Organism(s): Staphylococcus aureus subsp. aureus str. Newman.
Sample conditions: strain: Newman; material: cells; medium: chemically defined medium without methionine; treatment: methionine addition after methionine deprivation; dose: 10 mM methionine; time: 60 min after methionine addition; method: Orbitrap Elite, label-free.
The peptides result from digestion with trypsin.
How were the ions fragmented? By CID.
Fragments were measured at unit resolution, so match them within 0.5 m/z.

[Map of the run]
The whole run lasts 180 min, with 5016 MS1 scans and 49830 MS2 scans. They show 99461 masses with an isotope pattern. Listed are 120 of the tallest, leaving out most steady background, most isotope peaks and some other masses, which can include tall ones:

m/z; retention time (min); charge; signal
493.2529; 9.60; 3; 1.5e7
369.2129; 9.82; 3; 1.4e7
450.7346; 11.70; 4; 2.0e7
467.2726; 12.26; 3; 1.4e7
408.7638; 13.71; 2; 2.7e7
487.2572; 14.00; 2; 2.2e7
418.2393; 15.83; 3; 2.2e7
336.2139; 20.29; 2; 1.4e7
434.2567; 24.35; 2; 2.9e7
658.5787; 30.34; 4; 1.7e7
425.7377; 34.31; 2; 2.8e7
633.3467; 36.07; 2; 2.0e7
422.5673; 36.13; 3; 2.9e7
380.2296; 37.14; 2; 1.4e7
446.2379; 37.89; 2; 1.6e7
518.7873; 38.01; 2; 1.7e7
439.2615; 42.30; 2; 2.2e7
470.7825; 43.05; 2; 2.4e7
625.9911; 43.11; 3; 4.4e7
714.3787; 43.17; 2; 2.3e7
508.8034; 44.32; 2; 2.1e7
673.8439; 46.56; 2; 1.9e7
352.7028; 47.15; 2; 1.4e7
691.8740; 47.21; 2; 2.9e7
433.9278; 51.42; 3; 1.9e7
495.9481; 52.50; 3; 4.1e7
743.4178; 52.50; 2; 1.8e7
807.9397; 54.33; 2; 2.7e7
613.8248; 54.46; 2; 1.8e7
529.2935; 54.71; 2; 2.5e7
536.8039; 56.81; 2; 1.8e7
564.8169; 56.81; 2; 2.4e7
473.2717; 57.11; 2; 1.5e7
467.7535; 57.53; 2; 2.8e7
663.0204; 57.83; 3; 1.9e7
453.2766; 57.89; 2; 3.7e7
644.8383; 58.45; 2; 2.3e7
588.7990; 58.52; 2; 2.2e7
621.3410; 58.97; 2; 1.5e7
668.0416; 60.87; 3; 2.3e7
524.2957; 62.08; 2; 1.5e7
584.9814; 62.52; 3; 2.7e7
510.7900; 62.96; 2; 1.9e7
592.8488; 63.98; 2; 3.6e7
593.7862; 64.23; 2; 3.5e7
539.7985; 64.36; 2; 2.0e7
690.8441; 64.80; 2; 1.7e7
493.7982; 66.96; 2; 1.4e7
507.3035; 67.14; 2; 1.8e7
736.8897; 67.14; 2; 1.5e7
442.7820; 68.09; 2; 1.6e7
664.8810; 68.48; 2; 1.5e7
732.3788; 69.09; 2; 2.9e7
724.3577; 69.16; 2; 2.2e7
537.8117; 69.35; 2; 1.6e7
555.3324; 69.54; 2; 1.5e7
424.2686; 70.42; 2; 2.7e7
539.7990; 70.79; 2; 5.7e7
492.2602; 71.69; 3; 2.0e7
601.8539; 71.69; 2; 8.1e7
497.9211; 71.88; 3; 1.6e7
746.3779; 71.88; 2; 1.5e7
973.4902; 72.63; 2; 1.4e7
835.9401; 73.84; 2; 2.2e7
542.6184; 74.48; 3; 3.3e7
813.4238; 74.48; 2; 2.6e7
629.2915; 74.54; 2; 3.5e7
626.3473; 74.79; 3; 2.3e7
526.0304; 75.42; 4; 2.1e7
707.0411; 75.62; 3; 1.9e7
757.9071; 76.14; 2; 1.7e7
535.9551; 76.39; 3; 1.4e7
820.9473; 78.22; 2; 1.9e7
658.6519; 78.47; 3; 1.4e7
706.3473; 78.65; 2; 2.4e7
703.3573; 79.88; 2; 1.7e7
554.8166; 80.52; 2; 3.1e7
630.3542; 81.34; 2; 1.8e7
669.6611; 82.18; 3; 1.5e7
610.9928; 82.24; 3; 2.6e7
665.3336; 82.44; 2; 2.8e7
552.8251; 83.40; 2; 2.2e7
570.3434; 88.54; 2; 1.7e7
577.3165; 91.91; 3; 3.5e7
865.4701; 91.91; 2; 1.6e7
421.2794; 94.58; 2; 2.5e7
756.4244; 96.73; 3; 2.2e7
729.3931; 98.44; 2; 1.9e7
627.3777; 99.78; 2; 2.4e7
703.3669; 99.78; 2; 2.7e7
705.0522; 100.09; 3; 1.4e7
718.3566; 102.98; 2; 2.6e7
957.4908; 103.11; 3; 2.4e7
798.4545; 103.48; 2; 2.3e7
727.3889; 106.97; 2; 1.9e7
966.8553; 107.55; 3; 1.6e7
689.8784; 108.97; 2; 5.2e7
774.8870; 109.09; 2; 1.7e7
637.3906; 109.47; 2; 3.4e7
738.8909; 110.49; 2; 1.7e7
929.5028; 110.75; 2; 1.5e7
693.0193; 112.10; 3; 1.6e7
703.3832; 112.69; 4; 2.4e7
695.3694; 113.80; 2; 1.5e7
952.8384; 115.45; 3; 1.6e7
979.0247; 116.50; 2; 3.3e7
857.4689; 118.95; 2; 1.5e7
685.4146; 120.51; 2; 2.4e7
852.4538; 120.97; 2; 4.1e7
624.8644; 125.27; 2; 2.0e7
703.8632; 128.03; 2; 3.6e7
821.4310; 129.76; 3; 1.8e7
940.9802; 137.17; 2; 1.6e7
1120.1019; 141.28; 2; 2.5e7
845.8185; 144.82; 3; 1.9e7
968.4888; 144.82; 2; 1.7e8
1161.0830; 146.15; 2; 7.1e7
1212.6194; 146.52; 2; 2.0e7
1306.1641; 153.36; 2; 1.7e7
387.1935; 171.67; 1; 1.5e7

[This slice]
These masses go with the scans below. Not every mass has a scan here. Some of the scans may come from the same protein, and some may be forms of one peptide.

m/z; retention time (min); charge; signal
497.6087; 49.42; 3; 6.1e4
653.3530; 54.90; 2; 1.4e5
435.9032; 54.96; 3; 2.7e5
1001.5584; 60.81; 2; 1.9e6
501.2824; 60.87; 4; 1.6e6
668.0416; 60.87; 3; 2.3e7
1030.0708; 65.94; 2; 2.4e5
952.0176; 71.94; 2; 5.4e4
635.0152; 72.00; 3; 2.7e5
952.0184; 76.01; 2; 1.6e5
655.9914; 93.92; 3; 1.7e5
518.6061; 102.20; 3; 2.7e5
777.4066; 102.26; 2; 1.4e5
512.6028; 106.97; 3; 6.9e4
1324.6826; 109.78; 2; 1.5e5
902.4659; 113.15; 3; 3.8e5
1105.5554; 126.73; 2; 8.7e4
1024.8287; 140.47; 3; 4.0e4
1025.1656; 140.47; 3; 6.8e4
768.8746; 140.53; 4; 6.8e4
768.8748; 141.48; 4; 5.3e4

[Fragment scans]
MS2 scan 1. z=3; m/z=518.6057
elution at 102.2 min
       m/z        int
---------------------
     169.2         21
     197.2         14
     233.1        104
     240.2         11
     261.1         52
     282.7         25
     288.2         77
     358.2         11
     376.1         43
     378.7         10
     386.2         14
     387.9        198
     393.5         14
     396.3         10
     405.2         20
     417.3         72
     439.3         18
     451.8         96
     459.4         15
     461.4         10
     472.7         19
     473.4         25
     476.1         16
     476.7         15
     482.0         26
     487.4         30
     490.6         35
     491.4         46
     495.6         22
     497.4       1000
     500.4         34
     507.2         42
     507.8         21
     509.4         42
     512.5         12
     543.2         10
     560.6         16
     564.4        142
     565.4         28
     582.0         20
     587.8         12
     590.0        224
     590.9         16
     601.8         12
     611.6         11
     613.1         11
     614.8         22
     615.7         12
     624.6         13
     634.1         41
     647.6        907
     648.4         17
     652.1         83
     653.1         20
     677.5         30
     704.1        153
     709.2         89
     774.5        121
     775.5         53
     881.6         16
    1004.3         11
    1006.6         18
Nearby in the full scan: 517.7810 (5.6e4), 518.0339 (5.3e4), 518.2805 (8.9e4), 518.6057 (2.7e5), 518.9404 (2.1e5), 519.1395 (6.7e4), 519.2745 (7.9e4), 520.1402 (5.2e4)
Assignment: M[Oxidation]LDFEKPLFEIR [0.99]
Annotation: a2 (233.1) | b2 (261.1) | y4++ (282.7) | y2 (288.2) | b3 (376.1) | y6++ (387.9) | y3 (417.3) | y7++ (451.8) | y4 (564.4) | y4 isotope (565.4) | y9++ (590.0) | y10++ (647.6) | b5 (652.1) | b5 isotope (653.1) | y5 (677.5) | y11++ (704.1) | y6 (774.5) | y6 isotope (775.5)

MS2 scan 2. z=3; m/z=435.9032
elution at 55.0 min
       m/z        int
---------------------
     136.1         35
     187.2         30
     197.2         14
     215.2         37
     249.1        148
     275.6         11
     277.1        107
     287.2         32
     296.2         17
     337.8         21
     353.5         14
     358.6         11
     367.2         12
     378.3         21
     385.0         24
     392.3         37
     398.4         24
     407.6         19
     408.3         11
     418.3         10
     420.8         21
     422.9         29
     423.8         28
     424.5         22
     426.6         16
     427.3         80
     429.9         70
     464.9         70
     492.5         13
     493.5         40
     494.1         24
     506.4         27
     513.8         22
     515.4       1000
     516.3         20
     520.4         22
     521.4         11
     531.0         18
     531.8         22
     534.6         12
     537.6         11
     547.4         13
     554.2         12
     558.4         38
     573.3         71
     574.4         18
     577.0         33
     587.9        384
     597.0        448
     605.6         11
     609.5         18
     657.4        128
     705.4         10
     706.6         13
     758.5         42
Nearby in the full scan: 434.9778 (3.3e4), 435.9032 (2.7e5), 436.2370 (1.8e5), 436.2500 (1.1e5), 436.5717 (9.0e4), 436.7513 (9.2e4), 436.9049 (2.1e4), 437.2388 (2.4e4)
Assignment: IYTNLKPWDR [0.99]
Annotation: immonium Y (136.1) | a2 (249.1) | b2 (277.1) | y4++ (287.2) | b3 (378.3) | y7++ (464.9) | y8++ (515.4) | y4 (573.3) | y4 isotope (574.4) | y9-H2O++ (587.9) | y9++ (597.0)

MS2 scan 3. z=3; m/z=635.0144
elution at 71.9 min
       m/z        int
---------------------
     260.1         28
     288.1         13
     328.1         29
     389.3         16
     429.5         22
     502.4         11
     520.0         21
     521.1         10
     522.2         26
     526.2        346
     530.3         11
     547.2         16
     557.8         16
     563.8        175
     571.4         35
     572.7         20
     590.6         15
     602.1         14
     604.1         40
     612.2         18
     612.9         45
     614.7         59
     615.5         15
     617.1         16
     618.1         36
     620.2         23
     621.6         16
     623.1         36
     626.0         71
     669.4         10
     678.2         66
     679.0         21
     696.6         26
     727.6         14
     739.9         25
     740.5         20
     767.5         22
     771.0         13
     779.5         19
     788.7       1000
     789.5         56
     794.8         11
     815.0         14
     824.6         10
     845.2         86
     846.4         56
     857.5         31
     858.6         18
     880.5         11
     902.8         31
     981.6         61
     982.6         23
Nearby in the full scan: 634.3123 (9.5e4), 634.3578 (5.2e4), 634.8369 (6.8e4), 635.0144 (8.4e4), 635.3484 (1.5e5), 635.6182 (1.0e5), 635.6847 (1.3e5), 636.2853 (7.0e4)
Assignment: VDIPSYSVK[Carbamidomethyl]PGQTISVR [0.90]
Annotation: b3 (328.1) | y8++ (429.5) | y14+++ (526.2) | y10++ (571.4) | y12++ (696.6) | y13++ (739.9) | y14++ (788.7) | y15++ (845.2) | y8 (857.5) | y8 isotope (858.6) | y16++ (902.8)

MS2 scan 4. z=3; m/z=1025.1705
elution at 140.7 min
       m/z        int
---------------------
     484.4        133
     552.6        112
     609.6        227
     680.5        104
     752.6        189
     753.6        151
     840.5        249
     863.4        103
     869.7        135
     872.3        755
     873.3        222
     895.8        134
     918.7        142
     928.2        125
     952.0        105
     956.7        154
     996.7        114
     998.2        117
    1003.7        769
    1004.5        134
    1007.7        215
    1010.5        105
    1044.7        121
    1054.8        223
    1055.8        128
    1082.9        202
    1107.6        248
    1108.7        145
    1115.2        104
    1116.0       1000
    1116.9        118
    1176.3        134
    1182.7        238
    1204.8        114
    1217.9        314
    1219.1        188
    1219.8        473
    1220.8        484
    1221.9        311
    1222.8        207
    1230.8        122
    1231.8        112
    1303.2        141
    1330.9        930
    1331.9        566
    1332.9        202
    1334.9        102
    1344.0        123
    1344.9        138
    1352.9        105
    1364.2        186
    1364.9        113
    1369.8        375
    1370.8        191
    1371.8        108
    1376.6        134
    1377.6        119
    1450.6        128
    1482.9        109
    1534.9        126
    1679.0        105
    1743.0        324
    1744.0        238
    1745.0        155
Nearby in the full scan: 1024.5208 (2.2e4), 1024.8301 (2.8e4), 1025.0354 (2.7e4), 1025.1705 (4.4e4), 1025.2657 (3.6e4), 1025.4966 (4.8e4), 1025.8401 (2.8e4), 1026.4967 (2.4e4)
Assignment: LQERPTTLDYIPYIFDSFM[Oxidation]ELHGDR at M+1 [0.85]
Annotation: y4 (484.4) | b10++ (609.6) | y14++ (872.3) | y8-NH3 (1003.7) | y16++ (1010.5) | b9 (1054.8) | b9 isotope (1055.8) | y9 (1107.6) | y9 isotope (1108.7) | y10-H2O (1204.8) | b10 (1217.9) | b11 (1330.9) | b11 isotope (1331.9) | b22++ (1364.2) | y11 (1369.8) | y11 isotope (1370.8) | y12 (1482.9) | y14 (1743.0) | y14 isotope (1744.0)

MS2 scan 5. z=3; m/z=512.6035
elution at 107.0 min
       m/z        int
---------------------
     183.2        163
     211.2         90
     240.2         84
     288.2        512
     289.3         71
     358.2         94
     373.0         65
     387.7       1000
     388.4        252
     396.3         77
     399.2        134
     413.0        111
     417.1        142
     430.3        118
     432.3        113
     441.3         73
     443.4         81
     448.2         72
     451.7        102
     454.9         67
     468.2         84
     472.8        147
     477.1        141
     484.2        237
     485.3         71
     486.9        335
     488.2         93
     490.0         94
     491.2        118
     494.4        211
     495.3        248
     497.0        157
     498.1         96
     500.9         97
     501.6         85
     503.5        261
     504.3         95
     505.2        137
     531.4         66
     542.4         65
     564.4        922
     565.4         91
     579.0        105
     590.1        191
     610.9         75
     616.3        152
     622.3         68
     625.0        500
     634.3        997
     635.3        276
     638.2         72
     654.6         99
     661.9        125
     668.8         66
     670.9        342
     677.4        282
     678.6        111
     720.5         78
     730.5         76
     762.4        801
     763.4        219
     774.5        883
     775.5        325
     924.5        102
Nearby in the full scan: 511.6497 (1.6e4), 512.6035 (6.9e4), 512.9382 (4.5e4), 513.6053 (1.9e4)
Relative to scan 1, this peptide measures about 18.01 Da lighter. Recurring here: scan 1's y2, y4, y5, y6, y6++, y7++ and y9++. Shifted by that mass: scan 1's b3 to 358.2, b5 to 634.3.
Assignment: M[Oxidation]LD[Dehydrated]FEKPLFEIR [0.90]
Annotation: y2 (288.2) | b3 (358.2) | y6++ (387.7) | y3-H2O (399.2) | b7++ (430.3) | y7++ (451.7) | b8++ (486.9) | b4 (505.2) | y4 (564.4) | y4 isotope (565.4) | y9++ (590.1) | b10++ (625.0) | b5 (634.3) | b5 isotope (635.3) | y5 (677.4) | y5 isotope (678.6) | b6 (762.4) | b6 isotope (763.4) | y6 (774.5) | y6 isotope (775.5)

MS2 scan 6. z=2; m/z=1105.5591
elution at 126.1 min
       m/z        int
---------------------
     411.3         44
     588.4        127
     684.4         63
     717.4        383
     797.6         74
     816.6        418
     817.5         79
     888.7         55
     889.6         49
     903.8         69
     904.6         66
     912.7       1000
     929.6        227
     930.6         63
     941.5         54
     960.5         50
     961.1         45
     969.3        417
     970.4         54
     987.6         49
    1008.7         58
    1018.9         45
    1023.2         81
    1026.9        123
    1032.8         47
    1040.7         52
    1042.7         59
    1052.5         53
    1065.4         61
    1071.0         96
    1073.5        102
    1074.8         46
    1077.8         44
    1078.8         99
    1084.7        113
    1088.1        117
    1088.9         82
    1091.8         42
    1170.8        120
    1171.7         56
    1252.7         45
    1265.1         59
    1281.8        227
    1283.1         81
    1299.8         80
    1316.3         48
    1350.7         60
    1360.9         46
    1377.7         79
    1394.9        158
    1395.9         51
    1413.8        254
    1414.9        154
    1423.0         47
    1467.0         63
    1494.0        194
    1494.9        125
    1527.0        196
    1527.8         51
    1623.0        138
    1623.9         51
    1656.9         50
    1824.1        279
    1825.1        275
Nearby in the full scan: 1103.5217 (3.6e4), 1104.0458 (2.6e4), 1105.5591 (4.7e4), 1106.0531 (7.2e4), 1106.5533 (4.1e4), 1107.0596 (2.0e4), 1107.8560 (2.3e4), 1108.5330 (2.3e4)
Assignment: [Carbamidomethyl]-SELPAEINEQLIVEYYSR [0.35]
Annotation: y4 (588.4) | b6 (684.4) | y5 (717.4) | b7 (797.6) | y6 (816.6) | y6 isotope (817.5) | y15++ (912.7) | y7 (929.6) | y7 isotope (930.6) | y16++ (969.3) | b9 (1040.7) | y8 (1042.7) | y9 (1170.8) | y9 isotope (1171.7) | b11 (1281.8) | y10 (1299.8) | b12 (1394.9) | y11 (1413.8) | y11 isotope (1414.9) | b13 (1494.0) | b13 isotope (1494.9) | y12 (1527.0) | y12 isotope (1527.8) | b14 (1623.0) | b14 isotope (1623.9) | y15 (1824.1) | y15 isotope (1825.1)

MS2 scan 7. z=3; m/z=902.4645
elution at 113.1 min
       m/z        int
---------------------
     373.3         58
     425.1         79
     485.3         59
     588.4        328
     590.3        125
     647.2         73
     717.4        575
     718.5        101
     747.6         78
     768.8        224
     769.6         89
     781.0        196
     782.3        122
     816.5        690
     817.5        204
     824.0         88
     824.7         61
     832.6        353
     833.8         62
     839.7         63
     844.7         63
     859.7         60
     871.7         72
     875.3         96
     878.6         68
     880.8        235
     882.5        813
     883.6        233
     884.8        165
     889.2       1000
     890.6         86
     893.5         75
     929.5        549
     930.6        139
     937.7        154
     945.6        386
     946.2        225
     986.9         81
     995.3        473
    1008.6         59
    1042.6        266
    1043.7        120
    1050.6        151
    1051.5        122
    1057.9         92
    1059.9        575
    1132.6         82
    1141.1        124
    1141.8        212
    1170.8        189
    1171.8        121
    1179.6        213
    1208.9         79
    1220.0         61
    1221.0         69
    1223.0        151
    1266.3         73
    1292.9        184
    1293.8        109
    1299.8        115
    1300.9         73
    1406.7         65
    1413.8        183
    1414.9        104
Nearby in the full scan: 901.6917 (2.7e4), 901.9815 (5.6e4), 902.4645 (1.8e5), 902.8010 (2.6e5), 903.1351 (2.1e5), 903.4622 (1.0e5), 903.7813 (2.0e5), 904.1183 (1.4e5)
Assignment: [Carbamidomethyl]-LPERSELPAEINEQLIVEYYSR [0.40]; alternatively LPERSE[Carbamidomethyl]LPAEINEQLIVEYYSR [0.10]; alternatively LPE[Carbamidomethyl]RSELPAEINEQLIVEYYSR [0.10]
Annotation, assuming the first: y4 (588.4) | b10++ (590.3) | b11++ (647.2) | y5 (717.4) | y5 isotope (718.5) | b13++ (768.8) | y6 (816.5) | y6 isotope (817.5) | b14++ (832.6) | b7 (882.5) | b7 isotope (883.6) | b15++ (889.2) | y7 (929.5) | y7 isotope (930.6) | b16++ (945.6) | b17++ (995.3) | y8 (1042.6) | y8 isotope (1043.7) | b9 (1050.6) | b9 isotope (1051.5) | b18++ (1059.9) | b19++ (1141.1) | y9 (1170.8) | y9 isotope (1171.8) | b10 (1179.6) | y20++ (1220.0) | b20++ (1223.0) | b21++ (1266.3) | b11 (1292.9) | b11 isotope (1293.8) | y10 (1299.8) | y10 isotope (1300.9) | b12 (1406.7) | y11 (1413.8) | y11 isotope (1414.9)

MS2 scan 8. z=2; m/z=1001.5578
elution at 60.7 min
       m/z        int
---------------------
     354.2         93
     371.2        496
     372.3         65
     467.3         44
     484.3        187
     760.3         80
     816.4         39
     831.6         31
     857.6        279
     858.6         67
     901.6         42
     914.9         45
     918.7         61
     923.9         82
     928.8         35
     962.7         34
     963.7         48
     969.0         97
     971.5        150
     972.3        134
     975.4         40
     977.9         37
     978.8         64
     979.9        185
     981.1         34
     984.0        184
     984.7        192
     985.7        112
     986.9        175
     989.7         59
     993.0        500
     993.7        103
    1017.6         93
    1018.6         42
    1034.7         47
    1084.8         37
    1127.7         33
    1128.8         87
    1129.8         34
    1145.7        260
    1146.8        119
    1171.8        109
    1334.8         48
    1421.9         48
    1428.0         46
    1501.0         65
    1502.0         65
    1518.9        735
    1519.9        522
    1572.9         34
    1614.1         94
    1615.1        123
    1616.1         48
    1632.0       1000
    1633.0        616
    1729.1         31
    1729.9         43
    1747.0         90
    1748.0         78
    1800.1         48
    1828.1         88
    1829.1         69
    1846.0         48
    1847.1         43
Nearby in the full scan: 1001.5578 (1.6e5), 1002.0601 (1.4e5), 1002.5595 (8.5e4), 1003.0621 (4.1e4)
Assignment: RVDIPSYSVKPGQTISVR [0.99]
Annotation: b3-NH3 (354.2) | b3 (371.2) | b3 isotope (372.3) | b4-NH3 (467.3) | b4 (484.3) | b7 (831.6) | y8 (857.6) | y8 isotope (858.6) | b8-NH3 (901.6) | b8 (918.7) | y17++ (923.9) | a9 (989.7) | precursor-H2O++ (993.0) | b9 (1017.6) | b9 isotope (1018.6) | y10 (1084.8) | b10-H2O (1127.7) | b10-NH3 (1128.8) | b10-NH3 isotope (1129.8) | b10 (1145.7) | b10 isotope (1146.8) | y11 (1171.8) | y12 (1334.8) | y13 (1421.9) | b13 (1428.0) | y14 (1518.9) | y14 isotope (1519.9) | y15-H2O or a15 (1614.1) | y15-NH3 (1615.1) | y15-NH3 isotope (1616.1) | y15 (1632.0) | y15 isotope (1633.0) | y16-NH3 (1729.9) | y16 (1747.0) | y16 isotope (1748.0) | a17 (1800.1) | b17 (1828.1) | y17 (1846.0) | y17 isotope (1847.1)

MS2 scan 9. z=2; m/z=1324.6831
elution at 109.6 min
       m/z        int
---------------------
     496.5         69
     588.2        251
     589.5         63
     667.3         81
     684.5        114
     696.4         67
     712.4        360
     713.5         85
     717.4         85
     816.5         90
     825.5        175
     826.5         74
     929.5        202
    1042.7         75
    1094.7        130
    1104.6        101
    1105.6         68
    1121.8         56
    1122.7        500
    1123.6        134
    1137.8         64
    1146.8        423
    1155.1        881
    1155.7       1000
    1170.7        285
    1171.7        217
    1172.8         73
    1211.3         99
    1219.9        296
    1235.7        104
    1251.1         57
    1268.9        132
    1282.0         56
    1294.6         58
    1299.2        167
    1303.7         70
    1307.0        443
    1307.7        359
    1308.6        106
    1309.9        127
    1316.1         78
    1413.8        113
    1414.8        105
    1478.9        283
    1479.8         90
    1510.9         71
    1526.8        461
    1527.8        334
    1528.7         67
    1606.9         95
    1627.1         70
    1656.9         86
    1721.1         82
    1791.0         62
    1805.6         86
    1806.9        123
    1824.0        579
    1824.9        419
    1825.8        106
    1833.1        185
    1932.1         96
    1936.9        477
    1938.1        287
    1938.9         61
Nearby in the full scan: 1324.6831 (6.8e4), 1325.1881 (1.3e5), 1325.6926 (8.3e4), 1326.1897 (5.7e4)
Assignment: LPERSELPAEINEQLIVEYYSR [0.99]
Annotation: b4 (496.5) | y4 (588.2) | a6 (684.5) | b6 (712.4) | b6 isotope (713.5) | y5 (717.4) | y6 (816.5) | b7 (825.5) | b7 isotope (826.5) | y7 (929.5) | y8 (1042.7) | a10 (1094.7) | b10-H2O (1104.6) | b10 (1122.7) | b10 isotope (1123.6) | y19++ (1155.1) | y9 (1170.7) | y9 isotope (1171.7) | y20++ (1219.9) | b11 (1235.7) | y11 (1413.8) | y11 isotope (1414.8) | b13 (1478.9) | b13 isotope (1479.8) | y12 (1526.8) | y12 isotope (1527.8) | b14 (1606.9) | y15-NH3 (1806.9) | y15 (1824.0) | y15 isotope (1824.9) | b16 (1833.1) | b17 (1932.1) | y16 (1936.9) | y16 isotope (1938.1)

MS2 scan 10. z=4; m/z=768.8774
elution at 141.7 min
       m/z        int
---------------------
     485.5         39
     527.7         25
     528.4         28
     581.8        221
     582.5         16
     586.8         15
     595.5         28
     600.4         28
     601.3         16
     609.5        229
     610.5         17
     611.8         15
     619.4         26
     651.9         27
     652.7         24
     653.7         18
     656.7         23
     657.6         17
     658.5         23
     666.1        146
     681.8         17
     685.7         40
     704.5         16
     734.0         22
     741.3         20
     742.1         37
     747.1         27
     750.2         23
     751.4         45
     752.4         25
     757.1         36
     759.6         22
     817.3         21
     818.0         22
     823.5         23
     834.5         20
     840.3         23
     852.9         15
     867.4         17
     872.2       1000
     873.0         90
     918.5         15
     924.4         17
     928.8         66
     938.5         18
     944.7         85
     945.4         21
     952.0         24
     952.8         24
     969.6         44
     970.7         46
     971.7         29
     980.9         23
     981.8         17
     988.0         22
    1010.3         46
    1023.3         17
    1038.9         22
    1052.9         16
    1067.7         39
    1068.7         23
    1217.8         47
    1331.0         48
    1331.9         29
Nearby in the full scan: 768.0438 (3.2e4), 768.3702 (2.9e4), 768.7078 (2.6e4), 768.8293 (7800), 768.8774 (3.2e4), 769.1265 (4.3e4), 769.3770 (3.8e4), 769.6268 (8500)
Assignment: LQERPTTLDYIPYIFDSFM[Oxidation]ELHGDR [0.99]
Annotation: y14+++ (581.8) | b10++ (609.5) | b11++ (666.1) | y12++ (742.1) | y13++ (823.5) | y14++ (872.2) | y23+++ (944.7) | y16++ (1010.3) | y17++ (1067.7) | b10 (1217.8) | b11 (1331.0) | b11 isotope (1331.9)

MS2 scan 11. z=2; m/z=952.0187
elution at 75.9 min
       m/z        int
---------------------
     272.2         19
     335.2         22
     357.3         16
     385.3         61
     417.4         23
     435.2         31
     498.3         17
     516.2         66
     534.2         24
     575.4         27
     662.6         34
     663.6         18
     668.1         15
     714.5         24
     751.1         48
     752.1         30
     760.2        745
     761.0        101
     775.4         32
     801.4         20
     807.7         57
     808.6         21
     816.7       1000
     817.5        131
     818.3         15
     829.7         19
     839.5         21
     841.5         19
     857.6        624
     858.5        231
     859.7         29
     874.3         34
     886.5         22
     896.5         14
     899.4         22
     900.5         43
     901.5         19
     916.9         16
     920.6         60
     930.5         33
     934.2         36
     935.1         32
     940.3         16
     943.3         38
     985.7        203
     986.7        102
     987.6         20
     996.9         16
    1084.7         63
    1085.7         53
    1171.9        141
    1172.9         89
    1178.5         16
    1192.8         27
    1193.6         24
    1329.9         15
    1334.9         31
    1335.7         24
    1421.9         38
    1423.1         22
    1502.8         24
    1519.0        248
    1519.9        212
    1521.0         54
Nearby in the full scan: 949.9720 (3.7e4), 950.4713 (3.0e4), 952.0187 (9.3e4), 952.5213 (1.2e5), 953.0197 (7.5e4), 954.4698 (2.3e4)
Against scan 8, this peptide measures about 99.08 Da lighter. The peaks in common include scan 8's y8, y10, y11, y12, y13 and y14. Shifted by that mass: that scan's b3 to 272.2 (b2 here), b4 to 385.3 (b3 here).
Assignment: [Carbamidomethyl]-VDIPSYSVKPGQTISVR [0.75]; alternatively VD[Carbamidomethyl]IPSYSVKPGQTISVR [0.05]
Annotation, assuming the first: b2 (272.2) | a3 (357.3) | b3 (385.3) | y5 (575.4) | b6-H2O (714.5) | y14-H2O++ (751.1) | y14++ (760.2) | b7-H2O (801.4) | y15++ (816.7) | y8-H2O (839.5) | y8 (857.6) | y8 isotope (858.5) | b8-H2O (900.5) | y9 (985.7) | y9 isotope (986.7) | y10 (1084.7) | y10 isotope (1085.7) | y11 (1171.9) | y11 isotope (1172.9) | y12 (1334.9) | y12 isotope (1335.7) | y13 (1421.9) | y13 isotope (1423.1) | y14 (1519.0) | y14 isotope (1519.9)

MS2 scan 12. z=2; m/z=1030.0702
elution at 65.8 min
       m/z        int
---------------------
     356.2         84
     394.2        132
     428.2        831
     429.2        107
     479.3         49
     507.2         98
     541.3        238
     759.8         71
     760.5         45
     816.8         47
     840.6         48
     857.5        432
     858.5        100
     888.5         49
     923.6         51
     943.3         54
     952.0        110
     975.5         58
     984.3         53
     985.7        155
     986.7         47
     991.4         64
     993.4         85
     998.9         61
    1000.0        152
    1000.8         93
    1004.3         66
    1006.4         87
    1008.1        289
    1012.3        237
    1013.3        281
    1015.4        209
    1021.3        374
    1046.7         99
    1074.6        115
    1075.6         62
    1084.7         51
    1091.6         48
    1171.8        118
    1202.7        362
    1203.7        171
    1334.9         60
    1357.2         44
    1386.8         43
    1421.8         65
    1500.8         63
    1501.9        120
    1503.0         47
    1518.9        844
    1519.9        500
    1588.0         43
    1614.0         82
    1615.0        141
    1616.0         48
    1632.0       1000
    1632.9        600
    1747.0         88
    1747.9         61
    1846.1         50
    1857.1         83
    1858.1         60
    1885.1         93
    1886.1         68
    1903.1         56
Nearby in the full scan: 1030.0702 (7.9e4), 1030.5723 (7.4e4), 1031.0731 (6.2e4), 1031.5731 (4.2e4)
Relative to scan 8, this peptide measures about 57.02 Da heavier. The peaks in common include that scan's y11, y12, y13, y14, y15, y16, y17 and y17++. Shifted by that mass: that scan's b3 to 428.2, b4 to 541.3, b7 to 888.5, b8 to 975.5, b9 to 1074.6.
Assignment: [Carbamidomethyl]-RVDIPSYSVKPGQTISVR [0.75]
Annotation: b3 (428.2) | b3 isotope (429.2) | b4 (541.3) | y7 (760.5) | y15++ (816.8) | y8-NH3 (840.6) | y8 (857.5) | y8 isotope (858.5) | b7 (888.5) | y17++ (923.6) | b8 (975.5) | y9 (985.7) | y9 isotope (986.7) | precursor-H2O++ (1021.3) | a9 (1046.7) | b9 (1074.6) | b9 isotope (1075.6) | y10 (1084.7) | y11 (1171.8) | b10 (1202.7) | b10 isotope (1203.7) | y12 (1334.9) | y13 (1421.8) | y14-H2O (1500.8) | y14-NH3 (1501.9) | y14-NH3 isotope (1503.0) | y14 (1518.9) | y14 isotope (1519.9) | y15-H2O (1614.0) | y15-NH3 (1615.0) | y15-NH3 isotope (1616.0) | y15 (1632.0) | y15 isotope (1632.9) | y16 (1747.0) | y16 isotope (1747.9) | y17 (1846.1) | a17 (1857.1) | b17 (1885.1) | b17 isotope (1886.1)

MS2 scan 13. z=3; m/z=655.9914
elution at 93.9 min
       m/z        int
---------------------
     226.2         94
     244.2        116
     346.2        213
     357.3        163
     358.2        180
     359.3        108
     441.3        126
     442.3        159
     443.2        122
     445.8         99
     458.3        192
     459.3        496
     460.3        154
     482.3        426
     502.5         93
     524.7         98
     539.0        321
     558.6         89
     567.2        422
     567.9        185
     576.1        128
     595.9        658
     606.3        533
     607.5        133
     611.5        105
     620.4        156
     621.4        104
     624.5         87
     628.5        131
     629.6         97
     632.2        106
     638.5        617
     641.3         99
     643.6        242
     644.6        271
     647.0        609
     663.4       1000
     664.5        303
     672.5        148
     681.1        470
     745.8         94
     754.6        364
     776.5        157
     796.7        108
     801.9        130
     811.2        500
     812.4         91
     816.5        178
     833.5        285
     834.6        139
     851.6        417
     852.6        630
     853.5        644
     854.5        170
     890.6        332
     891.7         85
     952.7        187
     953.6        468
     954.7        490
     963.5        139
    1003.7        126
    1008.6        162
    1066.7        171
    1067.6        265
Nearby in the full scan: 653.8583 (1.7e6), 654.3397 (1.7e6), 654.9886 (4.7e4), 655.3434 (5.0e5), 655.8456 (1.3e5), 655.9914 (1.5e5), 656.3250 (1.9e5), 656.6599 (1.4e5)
Assignment: NFRDDPAM[Oxidation]IGGIGFLNGR [0.99]
Annotation: b2-H2O (244.2) | y3 (346.2) | y4-H2O (441.3) | y4-NH3 (442.3) | y9++ (445.8) | y4 (459.3) | y4 isotope (460.3) | b8++ (482.3) | y10++ (502.5) | b9++ (539.0) | b10++ (567.2) | y11++ (576.1) | b11++ (595.9) | y5 (606.3) | y12++ (611.5) | y6 (663.4) | y6 isotope (664.5) | b13++ (681.1) | b14++ (754.6) | y7 (776.5) | b15++ (811.2) | b7 or y8-NH3 (816.5) | y8 (833.5) | y8 isotope (834.6) | y9 (890.6) | y9 isotope (891.7) | b8 (963.5) | y10 (1003.7)

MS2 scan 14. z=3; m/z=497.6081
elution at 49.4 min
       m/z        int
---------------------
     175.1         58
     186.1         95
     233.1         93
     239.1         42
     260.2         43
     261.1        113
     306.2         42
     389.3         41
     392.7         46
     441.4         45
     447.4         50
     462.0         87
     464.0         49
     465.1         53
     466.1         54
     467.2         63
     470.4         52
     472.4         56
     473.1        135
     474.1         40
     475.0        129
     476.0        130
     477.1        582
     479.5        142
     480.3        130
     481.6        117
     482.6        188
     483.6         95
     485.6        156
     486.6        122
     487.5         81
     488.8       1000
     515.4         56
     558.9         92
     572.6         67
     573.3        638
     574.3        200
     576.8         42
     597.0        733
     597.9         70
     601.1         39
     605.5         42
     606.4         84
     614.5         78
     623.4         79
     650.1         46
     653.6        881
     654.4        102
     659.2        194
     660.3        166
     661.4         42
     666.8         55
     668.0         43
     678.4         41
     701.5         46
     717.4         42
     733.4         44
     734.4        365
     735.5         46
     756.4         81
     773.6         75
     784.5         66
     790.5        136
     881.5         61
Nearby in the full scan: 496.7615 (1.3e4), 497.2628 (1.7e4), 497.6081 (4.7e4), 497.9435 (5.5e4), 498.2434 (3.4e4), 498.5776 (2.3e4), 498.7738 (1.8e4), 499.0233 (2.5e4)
Assignment: [Carbamidomethyl]-KIYTNLKPWDR [0.50]; alternatively K[Carbamidomethyl]IYTNLKPWDR [0.40]
Annotation, assuming the first: y1 (175.1) | b1 (186.1) | y8++ (515.4) | y4 (573.3) | y4 isotope (574.3) | y9++ (597.0) | y10++ (653.6) | b10++ (659.2) | y5 (701.5) | b6 (790.5)

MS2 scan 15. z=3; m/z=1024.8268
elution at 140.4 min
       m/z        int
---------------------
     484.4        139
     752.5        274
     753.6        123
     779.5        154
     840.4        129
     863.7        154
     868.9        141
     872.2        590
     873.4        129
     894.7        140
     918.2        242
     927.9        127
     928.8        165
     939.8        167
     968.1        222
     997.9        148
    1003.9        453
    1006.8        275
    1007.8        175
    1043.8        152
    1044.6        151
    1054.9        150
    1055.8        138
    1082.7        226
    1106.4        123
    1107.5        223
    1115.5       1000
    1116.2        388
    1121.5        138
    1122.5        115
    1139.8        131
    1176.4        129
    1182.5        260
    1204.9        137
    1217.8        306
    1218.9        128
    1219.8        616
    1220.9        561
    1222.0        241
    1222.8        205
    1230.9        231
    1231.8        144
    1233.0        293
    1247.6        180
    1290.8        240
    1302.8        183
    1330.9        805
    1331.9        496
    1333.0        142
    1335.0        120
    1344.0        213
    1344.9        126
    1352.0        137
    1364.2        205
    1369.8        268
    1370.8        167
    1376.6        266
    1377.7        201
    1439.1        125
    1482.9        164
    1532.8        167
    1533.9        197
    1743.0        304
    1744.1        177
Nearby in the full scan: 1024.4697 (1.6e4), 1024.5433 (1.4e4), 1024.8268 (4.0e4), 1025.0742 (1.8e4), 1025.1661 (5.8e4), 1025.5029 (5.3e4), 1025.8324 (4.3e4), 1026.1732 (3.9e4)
Same neutral mass as scan 10, in a different charge state. The peaks in common include that scan's b10, b11 and y14++.
Assignment: LQERPTTLDYIPYIFDSFM[Oxidation]ELHGDR [0.90]
Annotation: y4 (484.4) | y14++ (872.2) | y15++ (928.8) | b8 (939.8) | b9 (1054.9) | y9 (1107.5) | b10 (1217.8) | b10 isotope (1218.9) | a11 (1302.8) | b11 (1330.9) | b11 isotope (1331.9) | y22++ (1352.0) | y11 (1369.8) | y11 isotope (1370.8) | y12 (1482.9) | y14 (1743.0) | y14 isotope (1744.1)

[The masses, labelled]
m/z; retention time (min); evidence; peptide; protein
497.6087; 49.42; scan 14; [Carbamidomethyl]-KIYTNLKPWDR (site uncertain); accA
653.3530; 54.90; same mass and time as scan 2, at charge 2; IYTNLKPWDR; accA
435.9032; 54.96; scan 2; IYTNLKPWDR; accA
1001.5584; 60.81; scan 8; RVDIPSYSVKPGQTISVR; rpsD
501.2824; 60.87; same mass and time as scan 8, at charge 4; RVDIPSYSVKPGQTISVR; rpsD
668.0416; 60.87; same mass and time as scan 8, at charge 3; RVDIPSYSVKPGQTISVR; rpsD
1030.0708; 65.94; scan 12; [Carbamidomethyl]-RVDIPSYSVKPGQTISVR (uncertain); rpsD, if the peptide is right
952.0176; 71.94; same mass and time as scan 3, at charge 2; VDIPSYSVK[Carbamidomethyl]PGQTISVR; rpsD
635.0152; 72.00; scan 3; VDIPSYSVK[Carbamidomethyl]PGQTISVR; rpsD
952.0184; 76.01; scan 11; [Carbamidomethyl]-VDIPSYSVKPGQTISVR (site uncertain); rpsD
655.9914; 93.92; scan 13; NFRDDPAM[Oxidation]IGGIGFLNGR; accA
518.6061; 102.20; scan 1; M[Oxidation]LDFEKPLFEIR; accA
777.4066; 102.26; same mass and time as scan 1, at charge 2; M[Oxidation]LDFEKPLFEIR; accA
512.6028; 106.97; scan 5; M[Oxidation]LD[Dehydrated]FEKPLFEIR; accA
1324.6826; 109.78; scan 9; LPERSELPAEINEQLIVEYYSR; rpsD
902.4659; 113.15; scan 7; [Carbamidomethyl]-LPERSELPAEINEQLIVEYYSR (only a guess); rpsD, if the peptide is right
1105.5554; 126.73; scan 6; [Carbamidomethyl]-SELPAEINEQLIVEYYSR (only a guess); rpsD, if the peptide is right
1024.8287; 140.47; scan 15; LQERPTTLDYIPYIFDSFM[Oxidation]ELHGDR; accA
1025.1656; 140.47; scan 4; LQERPTTLDYIPYIFDSFM[Oxidation]ELHGDR at M+1; accA
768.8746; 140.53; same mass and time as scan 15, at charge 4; LQERPTTLDYIPYIFDSFM[Oxidation]ELHGDR; accA
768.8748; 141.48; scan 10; LQERPTTLDYIPYIFDSFM[Oxidation]ELHGDR; accA

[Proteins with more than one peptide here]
- Scans 1, 2, 4, 5, 10, 13, 14 and 15: 5 peptides of Acetyl-coenzyme A carboxylase carboxyl transferase subunit alpha (accA, A6QHN4). These scans cover residues 1-12, 46-56 and 62-104 of its 314 residues.
- Scans 3, 8, 9 and 11: 3 peptides of Small ribosomal subunit protein uS4 (rpsD, A6QHQ3). These scans cover residues 125-142 and 179-200 of its 200 residues. Scans 6, 7 and 12 may belong here too.